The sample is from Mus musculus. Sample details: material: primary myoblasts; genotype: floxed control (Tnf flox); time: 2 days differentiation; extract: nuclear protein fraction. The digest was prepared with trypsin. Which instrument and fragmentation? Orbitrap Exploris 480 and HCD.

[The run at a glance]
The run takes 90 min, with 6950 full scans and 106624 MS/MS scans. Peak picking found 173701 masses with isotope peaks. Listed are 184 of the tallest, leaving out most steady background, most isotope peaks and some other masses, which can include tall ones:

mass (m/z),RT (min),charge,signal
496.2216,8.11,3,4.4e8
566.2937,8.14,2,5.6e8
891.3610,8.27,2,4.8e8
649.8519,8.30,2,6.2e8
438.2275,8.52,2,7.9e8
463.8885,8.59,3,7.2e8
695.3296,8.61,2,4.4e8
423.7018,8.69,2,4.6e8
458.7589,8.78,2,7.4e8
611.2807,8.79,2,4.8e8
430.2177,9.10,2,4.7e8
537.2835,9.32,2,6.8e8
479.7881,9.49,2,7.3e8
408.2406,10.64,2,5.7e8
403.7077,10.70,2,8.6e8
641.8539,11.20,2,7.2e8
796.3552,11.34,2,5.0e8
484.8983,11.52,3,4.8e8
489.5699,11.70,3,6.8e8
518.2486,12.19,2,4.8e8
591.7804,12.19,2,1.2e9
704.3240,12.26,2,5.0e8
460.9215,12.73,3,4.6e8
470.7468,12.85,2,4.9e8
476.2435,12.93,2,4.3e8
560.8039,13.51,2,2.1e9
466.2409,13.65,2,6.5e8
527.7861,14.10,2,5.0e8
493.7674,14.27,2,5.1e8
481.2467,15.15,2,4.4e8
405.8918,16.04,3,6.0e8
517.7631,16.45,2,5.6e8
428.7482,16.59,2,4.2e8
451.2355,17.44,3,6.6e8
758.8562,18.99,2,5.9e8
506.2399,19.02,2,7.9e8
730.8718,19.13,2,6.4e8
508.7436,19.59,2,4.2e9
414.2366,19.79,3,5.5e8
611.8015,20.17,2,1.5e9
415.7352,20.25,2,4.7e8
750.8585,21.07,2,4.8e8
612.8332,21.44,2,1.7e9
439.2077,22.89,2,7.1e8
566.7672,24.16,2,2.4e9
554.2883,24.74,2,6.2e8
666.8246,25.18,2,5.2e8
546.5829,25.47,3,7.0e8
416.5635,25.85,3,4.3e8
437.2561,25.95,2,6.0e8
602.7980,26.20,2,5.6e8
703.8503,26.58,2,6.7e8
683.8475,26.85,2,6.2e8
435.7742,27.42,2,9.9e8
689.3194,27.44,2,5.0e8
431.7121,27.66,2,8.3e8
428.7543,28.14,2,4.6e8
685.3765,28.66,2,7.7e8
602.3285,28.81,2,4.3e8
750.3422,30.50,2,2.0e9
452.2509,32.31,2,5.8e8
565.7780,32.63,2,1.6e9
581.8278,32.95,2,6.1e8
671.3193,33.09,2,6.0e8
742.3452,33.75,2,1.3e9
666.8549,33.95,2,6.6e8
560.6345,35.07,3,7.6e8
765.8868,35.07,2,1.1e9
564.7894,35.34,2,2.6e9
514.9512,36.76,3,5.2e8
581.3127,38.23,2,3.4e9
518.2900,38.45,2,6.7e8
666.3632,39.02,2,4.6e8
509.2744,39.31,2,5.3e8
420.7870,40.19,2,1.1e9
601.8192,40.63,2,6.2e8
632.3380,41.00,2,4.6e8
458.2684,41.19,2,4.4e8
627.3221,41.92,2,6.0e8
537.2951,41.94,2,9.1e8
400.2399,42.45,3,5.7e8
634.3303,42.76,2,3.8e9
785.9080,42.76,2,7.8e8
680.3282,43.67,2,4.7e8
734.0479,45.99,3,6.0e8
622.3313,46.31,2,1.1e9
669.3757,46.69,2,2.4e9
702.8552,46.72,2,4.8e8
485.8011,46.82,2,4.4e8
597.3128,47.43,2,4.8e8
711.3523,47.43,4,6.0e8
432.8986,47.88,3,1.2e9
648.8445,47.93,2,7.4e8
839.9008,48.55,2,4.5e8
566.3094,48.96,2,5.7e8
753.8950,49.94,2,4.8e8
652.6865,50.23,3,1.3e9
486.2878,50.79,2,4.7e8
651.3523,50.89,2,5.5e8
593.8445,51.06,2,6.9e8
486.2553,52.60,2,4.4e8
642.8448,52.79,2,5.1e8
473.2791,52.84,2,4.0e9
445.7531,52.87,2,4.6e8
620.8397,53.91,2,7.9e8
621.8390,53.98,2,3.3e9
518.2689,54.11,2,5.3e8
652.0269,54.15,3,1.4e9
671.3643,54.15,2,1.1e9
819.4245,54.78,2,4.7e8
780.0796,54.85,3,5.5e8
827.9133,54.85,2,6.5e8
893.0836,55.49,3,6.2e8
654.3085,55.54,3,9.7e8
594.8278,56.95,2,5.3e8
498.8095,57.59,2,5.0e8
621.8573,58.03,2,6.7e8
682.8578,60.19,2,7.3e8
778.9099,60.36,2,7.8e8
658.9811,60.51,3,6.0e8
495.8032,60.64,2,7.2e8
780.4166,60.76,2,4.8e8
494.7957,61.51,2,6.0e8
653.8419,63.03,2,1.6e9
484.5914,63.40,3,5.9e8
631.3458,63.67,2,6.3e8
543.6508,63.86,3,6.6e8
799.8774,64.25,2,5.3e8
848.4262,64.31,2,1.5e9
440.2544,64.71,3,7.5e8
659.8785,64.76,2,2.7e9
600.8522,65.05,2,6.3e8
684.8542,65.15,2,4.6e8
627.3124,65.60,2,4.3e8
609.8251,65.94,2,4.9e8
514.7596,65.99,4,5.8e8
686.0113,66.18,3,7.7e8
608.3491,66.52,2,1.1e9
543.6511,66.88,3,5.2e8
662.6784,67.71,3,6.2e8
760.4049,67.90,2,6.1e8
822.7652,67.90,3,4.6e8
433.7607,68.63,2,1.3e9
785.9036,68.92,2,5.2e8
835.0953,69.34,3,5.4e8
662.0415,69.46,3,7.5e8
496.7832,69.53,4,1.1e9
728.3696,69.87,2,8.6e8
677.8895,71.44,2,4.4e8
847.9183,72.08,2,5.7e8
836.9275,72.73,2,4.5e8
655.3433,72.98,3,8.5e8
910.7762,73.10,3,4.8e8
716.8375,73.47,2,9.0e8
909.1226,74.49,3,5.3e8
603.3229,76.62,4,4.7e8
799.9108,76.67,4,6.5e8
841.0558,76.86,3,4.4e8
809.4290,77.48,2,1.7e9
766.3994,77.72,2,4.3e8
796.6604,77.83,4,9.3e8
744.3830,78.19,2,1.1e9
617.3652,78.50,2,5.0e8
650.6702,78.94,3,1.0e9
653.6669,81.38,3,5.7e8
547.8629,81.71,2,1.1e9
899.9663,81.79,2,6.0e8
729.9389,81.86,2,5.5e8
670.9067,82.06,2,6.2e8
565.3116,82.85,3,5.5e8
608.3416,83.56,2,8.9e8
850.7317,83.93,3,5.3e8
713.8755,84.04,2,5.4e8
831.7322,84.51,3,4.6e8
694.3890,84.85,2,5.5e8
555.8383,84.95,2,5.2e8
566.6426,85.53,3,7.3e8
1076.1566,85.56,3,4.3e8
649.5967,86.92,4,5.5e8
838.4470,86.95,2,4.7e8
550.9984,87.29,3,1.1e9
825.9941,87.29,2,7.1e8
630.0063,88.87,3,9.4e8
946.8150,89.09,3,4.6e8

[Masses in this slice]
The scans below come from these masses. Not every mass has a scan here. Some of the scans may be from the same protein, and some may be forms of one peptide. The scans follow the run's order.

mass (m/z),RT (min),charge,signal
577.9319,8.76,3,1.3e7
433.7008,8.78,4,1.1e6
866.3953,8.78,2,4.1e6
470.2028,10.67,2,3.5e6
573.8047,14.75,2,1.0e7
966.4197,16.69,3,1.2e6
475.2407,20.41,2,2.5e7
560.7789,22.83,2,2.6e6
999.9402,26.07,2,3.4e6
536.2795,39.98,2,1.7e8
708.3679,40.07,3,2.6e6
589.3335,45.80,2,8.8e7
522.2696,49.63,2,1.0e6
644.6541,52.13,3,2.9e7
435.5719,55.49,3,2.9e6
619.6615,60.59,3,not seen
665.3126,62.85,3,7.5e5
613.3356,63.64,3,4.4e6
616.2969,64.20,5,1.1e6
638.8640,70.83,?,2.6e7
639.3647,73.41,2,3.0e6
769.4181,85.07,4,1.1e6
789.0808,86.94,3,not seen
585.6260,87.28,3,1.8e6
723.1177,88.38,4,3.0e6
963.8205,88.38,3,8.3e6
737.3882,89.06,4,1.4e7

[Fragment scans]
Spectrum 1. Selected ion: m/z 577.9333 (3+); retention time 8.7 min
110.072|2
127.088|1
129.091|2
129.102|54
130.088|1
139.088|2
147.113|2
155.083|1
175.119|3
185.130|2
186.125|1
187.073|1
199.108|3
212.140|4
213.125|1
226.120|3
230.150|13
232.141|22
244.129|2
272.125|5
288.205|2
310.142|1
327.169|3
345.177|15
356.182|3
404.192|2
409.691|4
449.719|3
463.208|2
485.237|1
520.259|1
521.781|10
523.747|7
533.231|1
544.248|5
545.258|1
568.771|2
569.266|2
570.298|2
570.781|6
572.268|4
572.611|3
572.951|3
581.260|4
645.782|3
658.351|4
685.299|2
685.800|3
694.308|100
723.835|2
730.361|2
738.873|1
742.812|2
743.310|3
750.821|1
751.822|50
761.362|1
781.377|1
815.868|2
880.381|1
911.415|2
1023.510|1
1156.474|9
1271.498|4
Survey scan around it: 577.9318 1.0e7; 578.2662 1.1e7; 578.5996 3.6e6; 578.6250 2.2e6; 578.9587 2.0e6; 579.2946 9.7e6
Sequences that fit:
1. TKDPEDLDREEGN[Deamidated]GR (confidence 0.99)
Peak assignments: 175.119 y_1 | 187.073 int. EG | 212.140 b_2-H2O | 213.125 b_2-NH3 | 230.150 b_2 | 232.141 y_2 | 244.129 int. KD | 327.169 b_3-H2O | 345.177 b_3 | 404.192 y_4 | 409.691 y_7 2+ | 463.208 y_12 3+ | 523.747 y_9 2+ | 533.231 y_5 | 544.248 y_14 3+ | 581.260 y_10 2+ | 645.782 y_11 2+ | 685.299 y_12-H2O 2+ | 685.800 y_12-NH3 2+ | 694.308 y_12 2+ | 742.812 y_13-H2O 2+ | 743.310 y_13-NH3 2+ | 750.821 b_13 2+ | 751.822 y_13 2+ | 781.377 b_7-H2O | 815.868 y_14 2+

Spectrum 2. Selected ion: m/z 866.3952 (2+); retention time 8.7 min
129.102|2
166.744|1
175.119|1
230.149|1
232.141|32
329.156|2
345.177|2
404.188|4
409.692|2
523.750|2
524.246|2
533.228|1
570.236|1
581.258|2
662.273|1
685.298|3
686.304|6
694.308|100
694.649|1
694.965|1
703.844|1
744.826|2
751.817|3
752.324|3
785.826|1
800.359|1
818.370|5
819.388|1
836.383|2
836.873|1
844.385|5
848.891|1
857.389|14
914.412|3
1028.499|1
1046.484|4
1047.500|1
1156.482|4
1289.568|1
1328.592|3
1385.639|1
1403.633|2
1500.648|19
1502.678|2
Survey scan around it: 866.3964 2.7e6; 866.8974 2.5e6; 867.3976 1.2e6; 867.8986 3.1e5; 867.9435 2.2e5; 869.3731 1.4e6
The same neutral mass as scan 1, at another charge and at about the same time. The peaks in common include that scan's y_2, y_4, y_5, y_7 2+, y_9 2+, y_10 2+, y_12 2+ and y_13 2+.
Sequences that fit:
1. TKDPEDLDREEGN[Deamidated]GR (confidence 0.99)
Peak assignments: 175.119 y_1 | 230.149 b_2 | 232.141 y_2 | 329.156 y_3-H2O | 345.177 b_3 | 404.188 y_4 | 409.692 y_7 2+ | 523.750 y_9 2+ | 533.228 y_5 | 570.236 int. PEDLD | 581.258 y_10 2+ | 662.273 y_6 | 685.298 y_12-H2O 2+ | 686.304 b_6 | 694.308 y_12 2+ | 751.817 y_13 2+ | 752.324 y_13 2+ isotope | 800.359 y_7-H2O | 818.370 y_7 | 857.389 precursor-H2O 2+ | 914.412 b_8 | 1046.484 y_9 | 1328.592 b_11 | 1500.648 b_13

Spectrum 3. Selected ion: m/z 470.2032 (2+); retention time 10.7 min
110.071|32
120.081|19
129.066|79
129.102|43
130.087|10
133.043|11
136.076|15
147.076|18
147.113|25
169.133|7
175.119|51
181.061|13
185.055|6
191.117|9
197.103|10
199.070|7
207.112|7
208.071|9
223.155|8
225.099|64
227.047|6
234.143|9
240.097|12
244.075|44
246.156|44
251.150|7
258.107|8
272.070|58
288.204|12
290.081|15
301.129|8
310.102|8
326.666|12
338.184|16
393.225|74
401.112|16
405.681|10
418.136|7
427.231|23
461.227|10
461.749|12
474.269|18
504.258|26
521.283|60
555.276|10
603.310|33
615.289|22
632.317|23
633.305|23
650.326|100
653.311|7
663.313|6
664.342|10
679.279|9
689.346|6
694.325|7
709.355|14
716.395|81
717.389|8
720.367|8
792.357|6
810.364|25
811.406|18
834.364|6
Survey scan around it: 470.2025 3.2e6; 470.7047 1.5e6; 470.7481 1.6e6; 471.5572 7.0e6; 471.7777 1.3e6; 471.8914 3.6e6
Sequences that fit:
1. EC[Carbamidomethyl]EQFAR (confidence 0.99)
Peak assignments: 120.081 imm. F | 133.043 imm. C(cam) | 175.119 y_1 | 246.156 y_2 | 272.070 b_2-H2O | 290.081 b_2 | 393.225 y_3 | 401.112 b_3-H2O | 405.681 y_6 2+ | 504.258 y_4-NH3 | 521.283 y_4 | 632.317 y_5-H2O | 633.305 y_5-NH3 | 650.326 y_5 | 810.364 y_6
Looks chimeric with: SHLEGELR [z=2] - 225.099 b_2 | 288.204 y_2 | 338.184 b_3 | 474.269 y_4 | 603.310 y_5 | 716.395 y_6

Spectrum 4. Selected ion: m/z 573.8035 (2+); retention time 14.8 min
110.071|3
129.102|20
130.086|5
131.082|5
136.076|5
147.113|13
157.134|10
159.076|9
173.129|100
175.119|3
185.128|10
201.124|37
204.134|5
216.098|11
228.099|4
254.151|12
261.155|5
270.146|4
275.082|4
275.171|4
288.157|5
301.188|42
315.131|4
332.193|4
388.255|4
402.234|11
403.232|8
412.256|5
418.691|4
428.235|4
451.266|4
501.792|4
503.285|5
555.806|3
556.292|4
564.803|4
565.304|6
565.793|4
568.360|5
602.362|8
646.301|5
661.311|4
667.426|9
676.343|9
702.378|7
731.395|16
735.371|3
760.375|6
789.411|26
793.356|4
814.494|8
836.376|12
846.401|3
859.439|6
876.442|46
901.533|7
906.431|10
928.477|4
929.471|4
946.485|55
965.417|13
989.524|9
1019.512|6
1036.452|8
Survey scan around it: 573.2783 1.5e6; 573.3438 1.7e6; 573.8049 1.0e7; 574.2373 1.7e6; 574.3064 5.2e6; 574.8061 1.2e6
Sequences that fit:
1. TVSQESLTPGK (confidence 0.99)
Peak assignments: 129.102 y_1-H2O | 130.086 y_1-NH3 | 147.113 y_1 | 173.129 a_2 | 201.124 b_2 | 204.134 y_2 | 216.098 int. SQ | 270.146 b_3-H2O | 288.157 b_3 | 301.188 y_3 | 402.234 y_4 | 564.803 precursor-H2O 2+ | 731.395 y_7 | 928.477 y_9-H2O | 946.485 y_9

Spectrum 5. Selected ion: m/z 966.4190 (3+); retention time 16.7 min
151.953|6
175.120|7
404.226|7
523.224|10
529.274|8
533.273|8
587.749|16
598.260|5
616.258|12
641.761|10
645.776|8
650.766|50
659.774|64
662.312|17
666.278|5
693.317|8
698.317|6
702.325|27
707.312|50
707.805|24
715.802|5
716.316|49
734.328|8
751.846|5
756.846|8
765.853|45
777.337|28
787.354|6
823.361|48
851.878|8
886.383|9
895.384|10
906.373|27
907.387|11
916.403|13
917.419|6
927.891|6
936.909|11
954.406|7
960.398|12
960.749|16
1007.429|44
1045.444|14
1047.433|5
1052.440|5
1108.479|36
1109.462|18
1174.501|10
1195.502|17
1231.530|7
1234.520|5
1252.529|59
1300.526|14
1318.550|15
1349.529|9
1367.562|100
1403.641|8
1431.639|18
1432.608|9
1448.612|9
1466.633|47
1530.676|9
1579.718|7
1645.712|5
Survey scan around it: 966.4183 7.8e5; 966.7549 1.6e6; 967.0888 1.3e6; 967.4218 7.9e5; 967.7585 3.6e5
Sequences that fit:
1. KREDEEEEEGSIVN[Deamidated]GSTTEDEEQTR (confidence 0.99)
Peak assignments: 175.120 y_1 | 404.226 y_3 | 523.224 b_8 2+ | 529.274 b_4 | 533.273 y_4 | 587.749 b_9 2+ | 598.260 y_10 2+ | 616.258 b_10 2+ | 650.766 b_11-H2O 2+ | 659.774 b_11 2+ | 662.312 y_5 | 707.312 b_12-H2O 2+ | 707.805 b_12-NH3 2+ | 716.316 b_12 2+ | 756.846 b_13-H2O 2+ | 765.853 b_13 2+ | 777.337 y_6 | 787.354 b_6 | 823.361 b_14 2+ | 851.878 b_15 2+ | 886.383 b_16-H2O 2+ | 895.384 b_16 2+ | 906.373 y_7 | 916.403 b_7 | 936.909 b_17-H2O 2+ | 960.749 precursor-NH3 3+ | 1007.429 y_8 | 1045.444 b_8 | 1047.433 y_19-NH3 2+ | 1052.440 b_19-NH3 2+ | 1108.479 y_9 | 1109.462 b_20-H2O 2+ | 1174.501 b_9 | 1195.502 y_10 | 1231.530 b_10 | 1234.520 y_11-H2O | 1252.529 y_11 | 1300.526 b_11-H2O | 1318.550 b_11 | 1349.529 y_12-H2O | 1367.562 y_12 | 1403.641 a_12 | 1431.639 b_12 | 1448.612 y_13-H2O | 1466.633 y_13 | 1530.676 b_13 | 1579.718 y_14 | 1645.712 b_14

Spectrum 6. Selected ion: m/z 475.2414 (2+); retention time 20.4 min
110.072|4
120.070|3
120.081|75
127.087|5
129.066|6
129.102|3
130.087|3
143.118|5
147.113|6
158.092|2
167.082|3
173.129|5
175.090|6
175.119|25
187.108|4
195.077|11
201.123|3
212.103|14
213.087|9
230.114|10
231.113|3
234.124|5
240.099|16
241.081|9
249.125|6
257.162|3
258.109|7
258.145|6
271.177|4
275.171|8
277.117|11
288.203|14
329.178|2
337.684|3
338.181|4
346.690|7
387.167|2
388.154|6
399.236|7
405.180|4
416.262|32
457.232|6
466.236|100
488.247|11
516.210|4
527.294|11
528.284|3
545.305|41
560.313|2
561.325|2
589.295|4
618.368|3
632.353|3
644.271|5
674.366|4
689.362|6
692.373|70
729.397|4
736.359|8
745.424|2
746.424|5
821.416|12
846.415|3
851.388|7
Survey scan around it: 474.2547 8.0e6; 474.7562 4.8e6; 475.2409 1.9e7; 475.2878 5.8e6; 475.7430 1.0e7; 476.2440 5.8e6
Sequences that fit:
1. QEFEQLR (confidence 0.99)
Peak assignments: 120.081 imm. F | 158.092 y_1-NH3 | 175.119 y_1 | 230.114 a_2 | 240.099 b_2-H2O | 241.081 b_2-NH3 | 249.125 int. EF-CO | 258.109 b_2 | 271.177 y_2-NH3 | 277.117 int. EF | 288.203 y_2 | 337.684 y_5-H2O 2+ | 338.181 y_5-NH3 2+ | 346.690 y_5 2+ | 387.167 b_3-H2O | 388.154 b_3-NH3 | 399.236 y_3-NH3 | 405.180 b_3 | 416.262 y_3 | 466.236 precursor-H2O 2+ | 516.210 b_4-H2O | 527.294 y_4-H2O | 545.305 y_4 | 644.271 b_5-H2O | 674.366 y_5-H2O | 692.373 y_5 | 821.416 y_6

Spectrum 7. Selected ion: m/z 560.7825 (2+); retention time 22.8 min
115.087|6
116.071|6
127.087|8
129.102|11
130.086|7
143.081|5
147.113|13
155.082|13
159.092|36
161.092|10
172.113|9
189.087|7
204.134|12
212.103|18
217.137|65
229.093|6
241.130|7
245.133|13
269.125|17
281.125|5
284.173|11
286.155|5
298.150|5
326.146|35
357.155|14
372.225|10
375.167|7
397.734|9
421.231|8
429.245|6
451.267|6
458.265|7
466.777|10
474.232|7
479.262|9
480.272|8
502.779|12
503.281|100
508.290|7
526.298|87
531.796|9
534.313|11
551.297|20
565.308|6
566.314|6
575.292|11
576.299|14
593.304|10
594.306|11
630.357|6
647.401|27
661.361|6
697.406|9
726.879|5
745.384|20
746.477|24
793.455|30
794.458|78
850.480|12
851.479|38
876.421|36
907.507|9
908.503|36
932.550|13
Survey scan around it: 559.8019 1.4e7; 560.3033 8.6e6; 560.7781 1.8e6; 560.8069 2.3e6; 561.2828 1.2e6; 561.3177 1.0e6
Sequences that fit:
1. MIMN[Deamidated]NIQQK (confidence 0.55)
2. none of these (confidence 0.45)
Peak assignments: 129.102 y_1-H2O | 130.086 y_1-NH3 | 147.113 y_1 | 217.137 a_2 | 245.133 b_2 | 630.357 y_5 | 745.384 y_6 | 876.421 y_7

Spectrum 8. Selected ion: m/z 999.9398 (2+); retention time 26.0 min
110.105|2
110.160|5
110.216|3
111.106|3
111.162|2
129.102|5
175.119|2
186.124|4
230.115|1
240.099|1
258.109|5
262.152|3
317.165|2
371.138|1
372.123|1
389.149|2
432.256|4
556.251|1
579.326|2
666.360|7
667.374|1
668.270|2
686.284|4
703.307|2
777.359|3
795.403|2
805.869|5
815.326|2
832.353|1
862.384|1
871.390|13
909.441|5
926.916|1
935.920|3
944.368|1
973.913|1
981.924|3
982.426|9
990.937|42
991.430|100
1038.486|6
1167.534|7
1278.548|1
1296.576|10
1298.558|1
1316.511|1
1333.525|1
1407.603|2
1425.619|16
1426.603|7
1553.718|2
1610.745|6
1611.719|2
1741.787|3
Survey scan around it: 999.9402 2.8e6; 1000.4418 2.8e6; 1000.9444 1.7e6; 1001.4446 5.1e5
Sequences that fit:
1. QEMGKEEEENESFGLSR (confidence 0.99)
Peak assignments: 175.119 y_1 | 186.124 int. GK | 230.115 a_2 | 240.099 b_2-H2O | 258.109 b_2 | 262.152 y_2 | 317.165 int. MGK | 371.138 b_3-H2O | 372.123 b_3-NH3 | 389.149 b_3 | 432.256 y_4 | 556.251 b_5-H2O | 579.326 y_5 | 666.360 y_6 | 686.284 b_6-NH3 | 703.307 b_6 | 777.359 y_13 2+ | 795.403 y_7 | 805.869 y_14 2+ | 815.326 b_7-NH3 | 832.353 b_7 | 862.384 y_15-H2O 2+ | 871.390 y_15 2+ | 909.441 y_8 | 926.916 y_16-H2O 2+ | 935.920 y_16 2+ | 944.368 b_8-NH3 | 990.937 precursor-H2O 2+ | 991.430 precursor-NH3 2+ | 1038.486 y_9 | 1167.534 y_10 | 1296.576 y_11 | 1316.511 b_11-NH3 | 1333.525 b_11 | 1407.603 y_12-H2O | 1425.619 y_12 | 1553.718 y_13 | 1610.745 y_14 | 1741.787 y_15

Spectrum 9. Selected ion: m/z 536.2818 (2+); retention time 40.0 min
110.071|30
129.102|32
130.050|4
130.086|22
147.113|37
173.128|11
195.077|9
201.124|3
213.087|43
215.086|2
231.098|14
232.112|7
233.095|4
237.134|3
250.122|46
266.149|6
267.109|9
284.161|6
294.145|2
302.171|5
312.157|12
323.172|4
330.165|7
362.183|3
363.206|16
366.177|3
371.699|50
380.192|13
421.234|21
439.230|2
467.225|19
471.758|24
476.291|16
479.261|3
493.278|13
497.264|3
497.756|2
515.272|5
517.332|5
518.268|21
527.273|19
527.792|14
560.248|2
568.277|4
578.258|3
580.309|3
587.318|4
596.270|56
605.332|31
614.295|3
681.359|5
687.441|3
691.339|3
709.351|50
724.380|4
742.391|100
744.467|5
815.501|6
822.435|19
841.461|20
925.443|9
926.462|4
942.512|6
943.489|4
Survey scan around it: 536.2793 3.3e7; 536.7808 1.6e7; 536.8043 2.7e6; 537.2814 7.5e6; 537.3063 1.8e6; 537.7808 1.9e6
Sequences that fit:
1. ETVFKEYR (confidence 0.85)
2. none of these (confidence 0.15)
Peak assignments: 173.128 int. TV-CO | 201.124 int. TV | 213.087 b_2-H2O | 231.098 b_2 | 302.171 a_3 | 312.157 b_3-H2O | 330.165 b_3 | 371.699 y_5 2+ | 421.234 y_6 2+ | 467.225 y_3 | 471.758 y_7 2+ | 476.291 int. TVFK | 527.273 precursor-H2O 2+ | 568.277 int. FKEY | 587.318 b_5-H2O | 605.332 b_5 | 724.380 y_5-H2O | 742.391 y_5 | 841.461 y_6 | 942.512 y_7

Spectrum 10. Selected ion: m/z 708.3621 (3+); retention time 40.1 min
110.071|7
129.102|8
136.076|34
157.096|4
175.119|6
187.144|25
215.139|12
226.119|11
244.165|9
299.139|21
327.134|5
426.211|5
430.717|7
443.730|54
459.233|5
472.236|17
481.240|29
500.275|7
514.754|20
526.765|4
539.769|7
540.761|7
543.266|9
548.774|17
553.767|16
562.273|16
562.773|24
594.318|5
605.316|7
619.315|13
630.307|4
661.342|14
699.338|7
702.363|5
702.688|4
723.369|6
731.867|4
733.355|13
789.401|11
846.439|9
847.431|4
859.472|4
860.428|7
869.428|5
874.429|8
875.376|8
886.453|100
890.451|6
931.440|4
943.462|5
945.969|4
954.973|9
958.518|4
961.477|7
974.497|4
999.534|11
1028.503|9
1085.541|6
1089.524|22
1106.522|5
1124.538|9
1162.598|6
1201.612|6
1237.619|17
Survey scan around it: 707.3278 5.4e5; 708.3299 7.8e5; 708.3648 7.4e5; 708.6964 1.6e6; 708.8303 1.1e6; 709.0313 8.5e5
Sequences that fit:
1. TLEHLEHTYLPQVSHYR (confidence 0.99)
Peak assignments: 110.071 imm. H | 136.076 imm. Y | 175.119 y_1 | 187.144 a_2 | 215.139 b_2 | 226.119 int. PQ | 430.717 b_7 2+ | 443.730 y_7 2+ | 472.236 b_8-H2O 2+ | 481.240 b_4 | 500.275 y_8 2+ | 553.767 b_9-H2O 2+ | 562.273 y_4 | 562.773 b_9 2+ | 619.315 b_10 2+ | 661.342 y_5 | 702.363 precursor-H2O 3+ | 702.688 precursor-NH3 3+ | 723.369 b_6 | 731.867 b_12 2+ | 789.401 y_6 | 860.428 b_7 | 869.428 y_7-NH3 | 886.453 y_7 | 890.451 y_14 2+ | 943.462 b_8-H2O | 945.969 y_15-H2O 2+ | 954.973 y_15 2+ | 961.477 b_8 | 999.534 y_8 | 1106.522 b_9-H2O | 1124.538 b_9 | 1162.598 y_9 | 1237.619 b_10
Looks chimeric with: YYDQIC[Carbamidomethyl]SIEPK [z=2] - 244.165 y_2 | 327.134 b_2 | 733.355 y_6 | 846.439 y_7 | 974.497 y_8 | 1089.524 y_9

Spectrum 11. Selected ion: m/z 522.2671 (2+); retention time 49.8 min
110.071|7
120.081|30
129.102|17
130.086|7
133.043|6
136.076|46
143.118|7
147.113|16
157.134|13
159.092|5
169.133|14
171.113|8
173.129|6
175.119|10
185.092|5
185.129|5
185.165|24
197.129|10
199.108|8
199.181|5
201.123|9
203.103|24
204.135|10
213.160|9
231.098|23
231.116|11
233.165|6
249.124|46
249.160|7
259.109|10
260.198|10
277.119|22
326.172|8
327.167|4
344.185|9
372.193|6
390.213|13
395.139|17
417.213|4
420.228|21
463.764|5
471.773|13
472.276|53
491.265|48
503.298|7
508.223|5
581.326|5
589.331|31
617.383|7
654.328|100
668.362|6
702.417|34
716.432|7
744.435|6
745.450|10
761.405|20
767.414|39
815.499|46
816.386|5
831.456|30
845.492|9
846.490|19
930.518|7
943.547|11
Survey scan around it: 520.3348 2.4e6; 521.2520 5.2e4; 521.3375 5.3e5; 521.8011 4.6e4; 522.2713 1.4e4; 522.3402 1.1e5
Sequences that fit:
1. EFIYAC[Carbamidomethyl]LK (confidence 0.99)
Peak assignments: 120.081 imm. F | 129.102 y_1-H2O | 130.086 y_1-NH3 | 133.043 imm. C(cam) | 136.076 imm. Y | 147.113 y_1 | 249.124 a_2 | 259.109 b_2-H2O | 260.198 y_2 | 277.119 b_2 | 372.193 b_3-H2O | 395.139 int. YAC[Carbamidomethyl] | 420.228 y_3 | 491.265 y_4 | 508.223 int. IYAC[Carbamidomethyl] | 654.328 y_5 | 767.414 y_6

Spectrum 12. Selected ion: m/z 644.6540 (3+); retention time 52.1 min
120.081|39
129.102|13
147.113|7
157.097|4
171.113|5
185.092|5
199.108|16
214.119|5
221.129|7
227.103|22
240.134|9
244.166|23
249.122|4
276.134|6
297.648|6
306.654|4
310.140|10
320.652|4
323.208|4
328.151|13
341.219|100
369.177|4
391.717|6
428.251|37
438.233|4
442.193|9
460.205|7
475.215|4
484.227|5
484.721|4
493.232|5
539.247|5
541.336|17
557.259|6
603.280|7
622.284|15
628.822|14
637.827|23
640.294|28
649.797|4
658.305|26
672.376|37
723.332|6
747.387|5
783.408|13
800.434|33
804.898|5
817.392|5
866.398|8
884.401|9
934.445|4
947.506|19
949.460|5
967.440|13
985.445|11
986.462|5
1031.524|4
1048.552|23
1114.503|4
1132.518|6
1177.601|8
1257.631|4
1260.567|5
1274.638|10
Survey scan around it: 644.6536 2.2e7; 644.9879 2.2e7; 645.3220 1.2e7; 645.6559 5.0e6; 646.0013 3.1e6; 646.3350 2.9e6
Sequences that fit:
1. EKDSPTPETFQMLSPPK (confidence 0.99)
Peak assignments: 120.081 imm. F | 129.102 y_1-H2O | 147.113 y_1 | 157.097 int. SP-CO | 171.113 y_3 2+ | 185.092 int. SP | 199.108 int. PT | 221.129 int. TF-CO | 227.103 int. PE | 240.134 b_2-H2O | 244.166 y_2 | 249.122 int. TF | 276.134 int. FQ | 310.140 int. TPE-H2O | 320.652 b_6-H2O 2+ | 323.208 y_3-H2O | 328.151 int. TPE | 341.219 y_3 | 369.177 b_7-H2O 2+ | 391.717 y_7-H2O 2+ | 428.251 y_4 | 442.193 b_4-H2O | 460.205 b_4 | 484.227 b_9-H2O 2+ | 493.232 b_9 2+ | 539.247 b_5-H2O | 541.336 y_5 | 557.259 b_5 | 603.280 int. PETFQ | 622.284 b_11-NH3 2+ | 628.822 y_11-H2O 2+ | 637.827 y_11 2+ | 640.294 b_6-H2O | 658.305 b_6 | 672.376 y_6 | 783.408 y_7-NH3 | 800.434 y_7 | 866.398 b_8-H2O | 884.401 b_8 | 947.506 y_8 | 967.440 b_9-H2O | 985.445 b_9 | 1031.524 y_9-NH3 | 1048.552 y_9 | 1114.503 b_10-H2O | 1132.518 b_10 | 1177.601 y_10 | 1257.631 y_11-NH3 | 1260.567 b_11 | 1274.638 y_11

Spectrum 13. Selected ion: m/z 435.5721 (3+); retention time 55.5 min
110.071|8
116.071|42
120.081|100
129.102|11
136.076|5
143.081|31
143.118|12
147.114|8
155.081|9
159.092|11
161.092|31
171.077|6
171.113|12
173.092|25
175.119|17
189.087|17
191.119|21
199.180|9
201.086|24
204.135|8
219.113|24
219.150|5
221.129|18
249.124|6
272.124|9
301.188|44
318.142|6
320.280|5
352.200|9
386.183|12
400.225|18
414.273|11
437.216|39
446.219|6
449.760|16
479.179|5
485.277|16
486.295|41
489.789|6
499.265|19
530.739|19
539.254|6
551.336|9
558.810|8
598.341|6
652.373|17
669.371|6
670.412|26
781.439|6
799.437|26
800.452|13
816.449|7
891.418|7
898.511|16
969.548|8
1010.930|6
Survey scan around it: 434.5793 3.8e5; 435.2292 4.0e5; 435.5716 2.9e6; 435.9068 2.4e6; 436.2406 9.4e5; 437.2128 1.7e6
Sequences that fit:
1. STFAVFTHLPGK (confidence 0.99)
Peak assignments: 110.071 imm. H | 120.081 imm. F | 129.102 y_1-H2O | 143.118 int. AV-CO | 147.114 y_1 | 155.081 int. PG | 161.092 a_2 | 171.077 b_2-H2O | 171.113 int. AV | 189.087 b_2 | 191.119 int. FA-CO | 204.135 y_2 | 219.113 int. FA | 221.129 int. TF-CO | 249.124 int. TF | 301.188 y_3 | 318.142 b_3-H2O | 352.200 int. THL | 386.183 int. FTH | 400.225 y_7 2+ | 414.273 y_4 | 437.216 b_8-H2O 2+ | 446.219 b_8 2+ | 449.760 y_8 2+ | 485.277 y_9 2+ | 499.265 int. FTHL | 551.336 y_5 | 558.810 y_10 2+ | 652.373 y_6 | 781.439 y_7-H2O | 799.437 y_7 | 898.511 y_8 | 969.548 y_9

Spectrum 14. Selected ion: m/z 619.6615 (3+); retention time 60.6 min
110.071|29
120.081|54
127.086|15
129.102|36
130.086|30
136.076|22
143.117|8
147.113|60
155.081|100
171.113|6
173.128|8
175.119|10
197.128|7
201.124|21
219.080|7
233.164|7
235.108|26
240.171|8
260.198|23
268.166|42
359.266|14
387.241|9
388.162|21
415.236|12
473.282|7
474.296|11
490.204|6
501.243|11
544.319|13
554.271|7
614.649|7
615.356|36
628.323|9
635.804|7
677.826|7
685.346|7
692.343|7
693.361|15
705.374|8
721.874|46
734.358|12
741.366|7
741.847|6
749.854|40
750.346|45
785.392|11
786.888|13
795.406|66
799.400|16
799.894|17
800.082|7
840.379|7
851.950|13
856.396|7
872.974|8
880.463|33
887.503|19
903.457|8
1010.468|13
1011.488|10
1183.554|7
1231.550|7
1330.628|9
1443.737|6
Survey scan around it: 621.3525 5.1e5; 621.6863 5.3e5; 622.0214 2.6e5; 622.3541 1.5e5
Sequences that fit:
1. PGIFGNQQQHYLDVIK (confidence 0.99)
Peak assignments: 110.071 imm. H | 120.081 imm. F | 127.086 a_2 | 129.102 y_1-H2O | 130.086 y_1-NH3 | 136.076 imm. Y | 143.117 int. GI-CO | 147.113 y_1 | 155.081 b_2 | 171.113 int. GI | 240.171 a_3 | 260.198 y_2 | 268.166 b_3 | 359.266 y_3 | 387.241 a_4 | 415.236 b_4 | 474.296 y_4 | 554.271 b_10 2+ | 635.804 b_11 2+ | 692.343 b_12 2+ | 693.361 y_11 2+ | 721.874 y_12 2+ | 749.854 b_13 2+ | 786.888 y_13-NH3 2+ | 795.406 y_13 2+ | 799.400 b_14 2+ | 851.950 y_14 2+ | 880.463 y_15 2+ | 887.503 y_7

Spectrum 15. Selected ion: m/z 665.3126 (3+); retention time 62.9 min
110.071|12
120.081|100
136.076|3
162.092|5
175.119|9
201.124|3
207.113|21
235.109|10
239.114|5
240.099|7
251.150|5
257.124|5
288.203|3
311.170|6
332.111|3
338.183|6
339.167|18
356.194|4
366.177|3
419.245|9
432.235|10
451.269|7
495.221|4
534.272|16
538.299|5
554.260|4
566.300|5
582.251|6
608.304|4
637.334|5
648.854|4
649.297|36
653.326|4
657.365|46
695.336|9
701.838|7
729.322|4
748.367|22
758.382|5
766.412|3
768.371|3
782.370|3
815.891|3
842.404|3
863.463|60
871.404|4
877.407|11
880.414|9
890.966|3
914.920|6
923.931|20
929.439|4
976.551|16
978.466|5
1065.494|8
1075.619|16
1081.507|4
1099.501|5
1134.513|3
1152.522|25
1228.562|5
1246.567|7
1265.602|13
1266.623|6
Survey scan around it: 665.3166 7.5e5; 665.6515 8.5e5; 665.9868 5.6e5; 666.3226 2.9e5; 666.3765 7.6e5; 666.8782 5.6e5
Sequences that fit:
1. FSEDLHLSSTEVDDMIR (confidence 0.99)
Peak assignments: 110.071 imm. H | 120.081 imm. F | 175.119 y_1 | 201.124 int. LS | 207.113 a_2 | 235.109 b_2 | 251.150 int. LH | 288.203 y_2 | 332.111 int. SED | 338.183 int. HLS | 366.177 y_6-NH3 2+ | 419.245 y_3 | 451.269 int. LHLS | 495.221 int. EDLH | 534.272 y_4 | 649.297 y_5 | 701.838 y_12 2+ | 729.322 b_6 | 748.367 y_6 | 758.382 y_13 2+ | 815.891 y_14 2+ | 842.404 b_7 | 871.404 y_15-H2O 2+ | 877.407 y_7 | 880.414 y_15 2+ | 914.920 y_16-H2O 2+ | 923.931 y_16 2+ | 929.439 b_8 | 978.466 y_8 | 1065.494 y_9 | 1099.501 b_10-H2O | 1134.513 y_10-H2O | 1152.522 y_10 | 1228.562 b_11-H2O | 1246.567 b_11 | 1265.602 y_11

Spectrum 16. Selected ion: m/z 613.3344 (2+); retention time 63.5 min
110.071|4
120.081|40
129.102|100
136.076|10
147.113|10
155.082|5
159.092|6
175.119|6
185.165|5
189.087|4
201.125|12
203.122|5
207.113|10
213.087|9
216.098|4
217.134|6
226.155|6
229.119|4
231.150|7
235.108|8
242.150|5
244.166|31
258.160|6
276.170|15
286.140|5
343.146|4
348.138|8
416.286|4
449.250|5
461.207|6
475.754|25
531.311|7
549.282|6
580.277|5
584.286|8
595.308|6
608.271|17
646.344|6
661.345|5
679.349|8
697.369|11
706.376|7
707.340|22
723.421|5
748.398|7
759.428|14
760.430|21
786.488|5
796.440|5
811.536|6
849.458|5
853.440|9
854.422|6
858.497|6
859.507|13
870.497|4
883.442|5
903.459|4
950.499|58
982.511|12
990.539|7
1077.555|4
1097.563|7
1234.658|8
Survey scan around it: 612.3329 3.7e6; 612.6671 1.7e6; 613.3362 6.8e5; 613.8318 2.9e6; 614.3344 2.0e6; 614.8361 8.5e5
Sequences that fit:
1. KFPFSEFVPK (confidence 0.99)
Peak assignments: 120.081 imm. F | 129.102 y_1-H2O | 147.113 y_1 | 226.155 y_2-H2O | 244.166 y_2 | 258.160 b_2-H2O | 276.170 b_2 | 475.754 y_8 2+ | 549.282 y_9 2+ | 608.271 int. PFSEF | 706.376 y_6 | 707.340 int. PFSEFV | 853.440 y_7 | 883.442 b_7 | 950.499 y_8 | 982.511 b_8 | 1097.563 y_9

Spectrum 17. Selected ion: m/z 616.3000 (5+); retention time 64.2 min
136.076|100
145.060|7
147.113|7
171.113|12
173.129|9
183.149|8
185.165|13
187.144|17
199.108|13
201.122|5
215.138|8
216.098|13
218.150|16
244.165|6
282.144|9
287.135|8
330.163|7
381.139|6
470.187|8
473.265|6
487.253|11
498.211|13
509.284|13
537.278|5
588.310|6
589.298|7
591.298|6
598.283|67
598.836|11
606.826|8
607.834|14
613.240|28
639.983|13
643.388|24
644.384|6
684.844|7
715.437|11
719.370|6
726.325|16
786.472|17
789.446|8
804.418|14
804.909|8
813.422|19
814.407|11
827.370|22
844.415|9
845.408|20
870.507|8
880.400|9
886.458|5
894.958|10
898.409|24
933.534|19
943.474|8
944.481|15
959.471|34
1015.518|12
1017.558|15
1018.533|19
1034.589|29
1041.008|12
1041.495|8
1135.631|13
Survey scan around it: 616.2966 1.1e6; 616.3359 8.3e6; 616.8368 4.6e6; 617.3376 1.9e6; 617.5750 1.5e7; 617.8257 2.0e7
Sequences that fit:
1. RLDHYEKPELSLGSYEYVATLDYC[Carbamidomethyl]R (confidence 0.90)
Peak assignments: 136.076 imm. Y | 330.163 int. ELS | 498.211 y_3 | 613.240 y_4 | 639.983 b_16 3+ | 684.844 b_11 2+ | 726.325 y_5 | 804.418 b_14-H2O 2+ | 804.909 b_14-NH3 2+ | 813.422 b_14 2+ | 827.370 y_6 | 880.400 y_7-H2O | 894.958 b_15 2+ | 898.409 y_7 | 959.471 b_16 2+ | 1041.008 b_17 2+

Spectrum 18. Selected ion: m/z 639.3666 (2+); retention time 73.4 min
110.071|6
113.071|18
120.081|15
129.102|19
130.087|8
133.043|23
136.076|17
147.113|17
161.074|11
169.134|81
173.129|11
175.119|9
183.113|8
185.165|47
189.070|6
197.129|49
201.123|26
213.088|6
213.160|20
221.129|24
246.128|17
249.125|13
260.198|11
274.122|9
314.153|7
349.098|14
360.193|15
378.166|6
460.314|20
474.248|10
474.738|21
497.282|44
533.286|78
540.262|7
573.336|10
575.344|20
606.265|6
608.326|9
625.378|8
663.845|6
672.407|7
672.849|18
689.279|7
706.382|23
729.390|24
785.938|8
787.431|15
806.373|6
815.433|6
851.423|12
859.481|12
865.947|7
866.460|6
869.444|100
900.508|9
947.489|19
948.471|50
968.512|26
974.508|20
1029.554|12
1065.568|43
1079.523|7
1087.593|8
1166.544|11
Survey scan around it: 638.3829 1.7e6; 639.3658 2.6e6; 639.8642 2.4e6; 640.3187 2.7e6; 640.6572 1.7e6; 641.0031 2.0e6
Sequences that fit:
1. VLPVYMN[Deamidated]SLLK (confidence 0.99)
Peak assignments: 129.102 y_1-H2O | 130.087 y_1-NH3 | 136.076 imm. Y | 147.113 y_1 | 185.165 a_2 | 213.160 b_2 | 260.198 y_2 | 360.193 int. PVY | 460.314 y_4 | 533.286 y_9 2+ | 575.344 y_5 | 606.265 int. PVYMN[Deamidated] | 706.382 y_6 | 869.444 y_7 | 968.512 y_8 | 1065.568 y_9

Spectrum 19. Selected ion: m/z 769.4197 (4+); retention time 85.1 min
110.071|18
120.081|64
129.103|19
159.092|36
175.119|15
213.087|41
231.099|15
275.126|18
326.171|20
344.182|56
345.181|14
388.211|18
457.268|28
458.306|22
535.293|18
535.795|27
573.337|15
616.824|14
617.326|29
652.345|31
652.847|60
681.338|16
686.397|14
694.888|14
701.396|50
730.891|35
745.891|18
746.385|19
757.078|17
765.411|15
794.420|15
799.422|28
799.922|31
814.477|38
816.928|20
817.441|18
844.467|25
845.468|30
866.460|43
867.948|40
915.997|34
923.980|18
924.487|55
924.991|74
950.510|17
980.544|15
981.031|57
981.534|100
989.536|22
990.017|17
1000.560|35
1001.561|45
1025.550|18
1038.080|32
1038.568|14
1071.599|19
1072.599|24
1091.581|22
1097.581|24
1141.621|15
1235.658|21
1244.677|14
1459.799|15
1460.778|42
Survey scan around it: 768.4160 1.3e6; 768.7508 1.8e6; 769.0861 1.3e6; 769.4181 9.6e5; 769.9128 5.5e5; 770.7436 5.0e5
Sequences that fit:
1. KYFNQIVGFFVVEDHILHTTQGLVNR (confidence 0.90)
Peak assignments: 110.071 imm. H | 120.081 imm. F | 175.119 y_1 | 681.338 b_5 | 686.397 y_6 | 694.888 y_12 2+ | 794.420 b_6 | 816.928 y_14 2+ | 866.460 y_15 2+ | 915.997 y_16 2+ | 950.510 b_8 | 989.536 y_17 2+ | 1025.550 y_9 | 1091.581 y_19 2+ | 1097.581 b_9

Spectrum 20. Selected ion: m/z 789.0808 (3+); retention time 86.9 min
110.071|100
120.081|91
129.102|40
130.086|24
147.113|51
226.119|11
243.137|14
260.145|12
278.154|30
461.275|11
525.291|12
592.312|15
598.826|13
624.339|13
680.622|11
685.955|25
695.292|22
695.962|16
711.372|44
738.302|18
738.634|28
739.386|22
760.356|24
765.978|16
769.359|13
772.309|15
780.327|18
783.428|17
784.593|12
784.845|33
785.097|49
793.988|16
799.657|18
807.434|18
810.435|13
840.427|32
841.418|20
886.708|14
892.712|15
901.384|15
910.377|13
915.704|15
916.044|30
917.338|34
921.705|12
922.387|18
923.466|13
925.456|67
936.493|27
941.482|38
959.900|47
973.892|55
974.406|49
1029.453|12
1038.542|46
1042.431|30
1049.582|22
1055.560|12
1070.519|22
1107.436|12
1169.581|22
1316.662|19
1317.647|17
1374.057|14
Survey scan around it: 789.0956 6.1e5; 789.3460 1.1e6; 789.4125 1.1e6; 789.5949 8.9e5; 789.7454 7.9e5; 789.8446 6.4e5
Sequences that fit:
1. NKPPSPPAFIFMIDVSYSNIK (confidence 0.99)
Peak assignments: 120.081 imm. F | 129.102 y_1-H2O | 130.086 y_1-NH3 | 147.113 y_1 | 226.119 b_2-NH3 | 461.275 y_4 | 525.291 b_10 2+ | 598.826 b_11 2+ | 624.339 y_5 | 711.372 y_6 | 810.435 y_7 | 925.456 y_8 | 936.493 b_9 | 1038.542 y_9 | 1049.582 b_10 | 1169.581 y_10 | 1316.662 y_11

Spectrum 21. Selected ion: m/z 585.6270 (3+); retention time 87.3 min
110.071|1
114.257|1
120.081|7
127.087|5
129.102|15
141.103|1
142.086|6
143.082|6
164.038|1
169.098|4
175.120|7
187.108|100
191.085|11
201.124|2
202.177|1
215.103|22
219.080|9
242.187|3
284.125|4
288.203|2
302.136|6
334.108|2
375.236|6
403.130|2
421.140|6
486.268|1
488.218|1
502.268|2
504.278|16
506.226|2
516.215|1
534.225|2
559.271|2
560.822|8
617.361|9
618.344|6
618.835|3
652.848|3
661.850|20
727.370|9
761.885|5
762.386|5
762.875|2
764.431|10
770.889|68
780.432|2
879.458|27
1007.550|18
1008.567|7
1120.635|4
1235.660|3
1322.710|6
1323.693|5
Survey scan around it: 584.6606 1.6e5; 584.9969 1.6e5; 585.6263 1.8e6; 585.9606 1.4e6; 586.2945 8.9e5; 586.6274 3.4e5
Sequences that fit:
1. DVSMSDLKDFLESIR (confidence 0.99)
Peak assignments: 120.081 imm. F | 175.120 y_1 | 187.108 a_2 | 191.085 int. SM-CO | 201.124 int. SI | 215.103 b_2 | 219.080 int. SM | 242.187 int. LK | 284.125 b_3-H2O | 288.203 y_2 | 302.136 b_3 | 334.108 int. MSD | 375.236 y_3 | 421.140 int. SMSD | 486.268 y_4-H2O | 504.278 y_4 | 560.822 y_9 2+ | 617.361 y_5 | 618.344 y_10 2+ | 652.848 y_11-H2O 2+ | 661.850 y_11 2+ | 727.370 y_12 2+ | 761.885 y_13-H2O 2+ | 762.386 y_13-H2O 2+ isotope | 764.431 y_6 | 770.889 y_13 2+ | 879.458 y_7 | 1007.550 y_8 | 1120.635 y_9 | 1235.660 y_10 | 1322.710 y_11

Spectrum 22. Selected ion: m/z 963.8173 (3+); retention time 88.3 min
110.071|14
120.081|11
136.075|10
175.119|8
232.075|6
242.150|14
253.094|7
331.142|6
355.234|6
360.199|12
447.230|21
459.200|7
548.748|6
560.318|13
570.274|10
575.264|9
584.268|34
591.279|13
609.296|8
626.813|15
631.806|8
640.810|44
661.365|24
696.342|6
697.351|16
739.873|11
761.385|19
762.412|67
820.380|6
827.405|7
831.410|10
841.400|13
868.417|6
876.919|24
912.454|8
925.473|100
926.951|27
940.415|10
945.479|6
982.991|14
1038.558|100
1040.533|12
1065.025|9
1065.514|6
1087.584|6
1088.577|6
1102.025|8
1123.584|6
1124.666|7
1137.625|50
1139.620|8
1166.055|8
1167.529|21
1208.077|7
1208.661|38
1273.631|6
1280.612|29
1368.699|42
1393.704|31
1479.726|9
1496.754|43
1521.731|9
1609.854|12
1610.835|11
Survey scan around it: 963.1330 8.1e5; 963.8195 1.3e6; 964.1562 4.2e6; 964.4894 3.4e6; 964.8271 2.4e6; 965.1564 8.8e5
Sequences that fit:
1. HDDKLSEDVGALIQC[Carbamidomethyl]AVLYTTISGQR (confidence 0.99)
Peak assignments: 110.071 imm. H | 136.075 imm. Y | 175.119 y_1 | 232.075 int. C[Carbamidomethyl]A | 242.150 int. IQ | 253.094 b_2 | 331.142 int. C[Carbamidomethyl]AV | 355.234 int. LIQ | 360.199 y_3 | 447.230 y_4 | 459.200 int. QC[Carbamidomethyl]AV | 548.748 b_10 2+ | 560.318 y_5 | 575.264 b_11-H2O 2+ | 584.268 b_11 2+ | 609.296 b_5 | 631.806 b_12-H2O 2+ | 640.810 b_12 2+ | 661.365 y_6 | 697.351 b_13 2+ | 739.873 y_13-H2O 2+ | 761.385 b_14 2+ | 762.412 y_7 | 841.400 b_15 2+ | 876.919 b_16 2+ | 925.473 y_8 | 940.415 b_8 | 982.991 b_18 2+ | 1038.558 y_9 | 1137.625 y_10 | 1167.529 b_11 | 1208.661 y_11 | 1280.612 b_12 | 1368.699 y_12 | 1393.704 b_13 | 1479.726 y_13-NH3 | 1496.754 y_13 | 1609.854 y_14

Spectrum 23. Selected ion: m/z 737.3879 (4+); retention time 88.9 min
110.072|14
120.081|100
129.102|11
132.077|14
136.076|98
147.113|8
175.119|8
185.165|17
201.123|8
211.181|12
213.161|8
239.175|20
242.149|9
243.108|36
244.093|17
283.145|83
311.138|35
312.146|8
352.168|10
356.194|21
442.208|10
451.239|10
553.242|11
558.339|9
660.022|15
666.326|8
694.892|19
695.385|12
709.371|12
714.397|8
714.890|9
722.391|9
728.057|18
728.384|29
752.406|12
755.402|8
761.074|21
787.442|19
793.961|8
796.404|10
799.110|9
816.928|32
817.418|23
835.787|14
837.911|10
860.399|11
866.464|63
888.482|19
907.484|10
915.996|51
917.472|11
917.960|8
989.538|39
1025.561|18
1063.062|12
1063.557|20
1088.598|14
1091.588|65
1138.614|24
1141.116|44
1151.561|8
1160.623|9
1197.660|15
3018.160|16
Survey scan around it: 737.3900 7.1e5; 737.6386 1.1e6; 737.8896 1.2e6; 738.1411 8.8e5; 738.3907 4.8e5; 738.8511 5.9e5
Against scan 19, the neutral mass is about 128.13 Da lighter. Recurring here: that scan's y_1, y_9, y_12 2+, y_14 2+, y_15 2+, y_16 2+, y_17 2+ and y_19 2+.
Sequences that fit:
1. YFNQIVGFFVVEDHILHTTQGLVNR (confidence 0.99)
Peak assignments: 110.072 imm. H | 120.081 imm. F | 136.076 imm. Y | 175.119 y_1 | 185.165 int. IV-CO | 213.161 int. IV | 242.149 int. QI | 243.108 int. NQ | 283.145 a_2 | 311.138 b_2 | 352.168 int. GFF | 356.194 int. NQI | 553.242 b_4 | 558.339 y_5 | 660.022 y_17 3+ | 666.326 b_5 | 694.892 y_12 2+ | 728.057 y_19 3+ | 752.406 y_13 2+ | 761.074 y_20 3+ | 787.442 y_7 | 816.928 y_14 2+ | 866.464 y_15 2+ | 888.482 y_8 | 907.484 y_16-NH3 2+ | 915.996 y_16 2+ | 989.538 y_17 2+ | 1025.561 y_9 | 1063.062 y_18 2+ | 1063.557 y_18 2+ isotope | 1091.588 y_19 2+ | 1141.116 y_20 2+ | 1197.660 y_21 2+

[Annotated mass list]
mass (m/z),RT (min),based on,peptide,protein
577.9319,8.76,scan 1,TKDPEDLDREEGN[Deamidated]GR,Nexn
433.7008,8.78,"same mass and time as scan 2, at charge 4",TKDPEDLDREEGN[Deamidated]GR,Nexn
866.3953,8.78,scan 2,TKDPEDLDREEGN[Deamidated]GR,Nexn
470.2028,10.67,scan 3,EC[Carbamidomethyl]EQFAR,Exoc6b
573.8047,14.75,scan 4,TVSQESLTPGK,Nexn
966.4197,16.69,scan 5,KREDEEEEEGSIVN[Deamidated]GSTTEDEEQTR,Nexn
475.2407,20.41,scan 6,QEFEQLR,Nexn
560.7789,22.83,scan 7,MIMN[Deamidated]NIQQK (uncertain),"Sec24d, if the peptide is right"
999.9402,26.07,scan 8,QEMGKEEEENESFGLSR,Nexn
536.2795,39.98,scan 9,ETVFKEYR,Nexn
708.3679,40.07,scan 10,TLEHLEHTYLPQVSHYR,Exoc6b
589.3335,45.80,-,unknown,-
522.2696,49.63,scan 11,EFIYAC[Carbamidomethyl]LK,Exoc6b
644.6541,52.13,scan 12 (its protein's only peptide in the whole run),EKDSPTPETFQMLSPPK,Plod2 (rests on one peptide)
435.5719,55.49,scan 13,STFAVFTHLPGK,Exoc6b
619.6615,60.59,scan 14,PGIFGNQQQHYLDVIK,Ipo5
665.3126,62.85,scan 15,FSEDLHLSSTEVDDMIR,Exoc6b
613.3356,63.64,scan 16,KFPFSEFVPK,Exoc6b
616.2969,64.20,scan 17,RLDHYEKPELSLGSYEYVATLDYC[Carbamidomethyl]R,Sec24d
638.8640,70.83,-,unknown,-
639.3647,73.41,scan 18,VLPVYMN[Deamidated]SLLK,Sec24d
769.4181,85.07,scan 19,KYFNQIVGFFVVEDHILHTTQGLVNR,Exoc6b
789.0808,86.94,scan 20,NKPPSPPAFIFMIDVSYSNIK,Sec24d
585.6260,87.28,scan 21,DVSMSDLKDFLESIR,Exoc6b
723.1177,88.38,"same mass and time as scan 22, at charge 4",HDDKLSEDVGALIQC[Carbamidomethyl]AVLYTTISGQR,Sec24d
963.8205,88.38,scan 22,HDDKLSEDVGALIQC[Carbamidomethyl]AVLYTTISGQR,Sec24d
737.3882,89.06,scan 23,YFNQIVGFFVVEDHILHTTQGLVNR,Exoc6b

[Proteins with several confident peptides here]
- Scans 1, 2, 4, 5, 6, 8 and 9: 6 peptides of Nexilin (Nexn, Q7TPW1). These scans cover residues 121-135, 230-237, 294-304, 337-360 and 485-509 of its 607 residues.
- Scans 3, 10, 11, 13, 15, 16, 19, 21 and 23: 9 peptides of Exocyst complex component 6B (Exoc6b, A6H5Z3). These scans cover residues 161-177, 195-209, 341-366, 486-495, 502-526, 650-661 and 704-710 of its 810 residues.
- Scans 17, 18, 20 and 22: 4 peptides of SEC24 homolog D, COPII coat complex component (Sec24d, Q6NXL1). These scans cover residues 408-432, 434-454, 733-758 and 841-851 of its 1032 residues. Scan 7 may belong here too.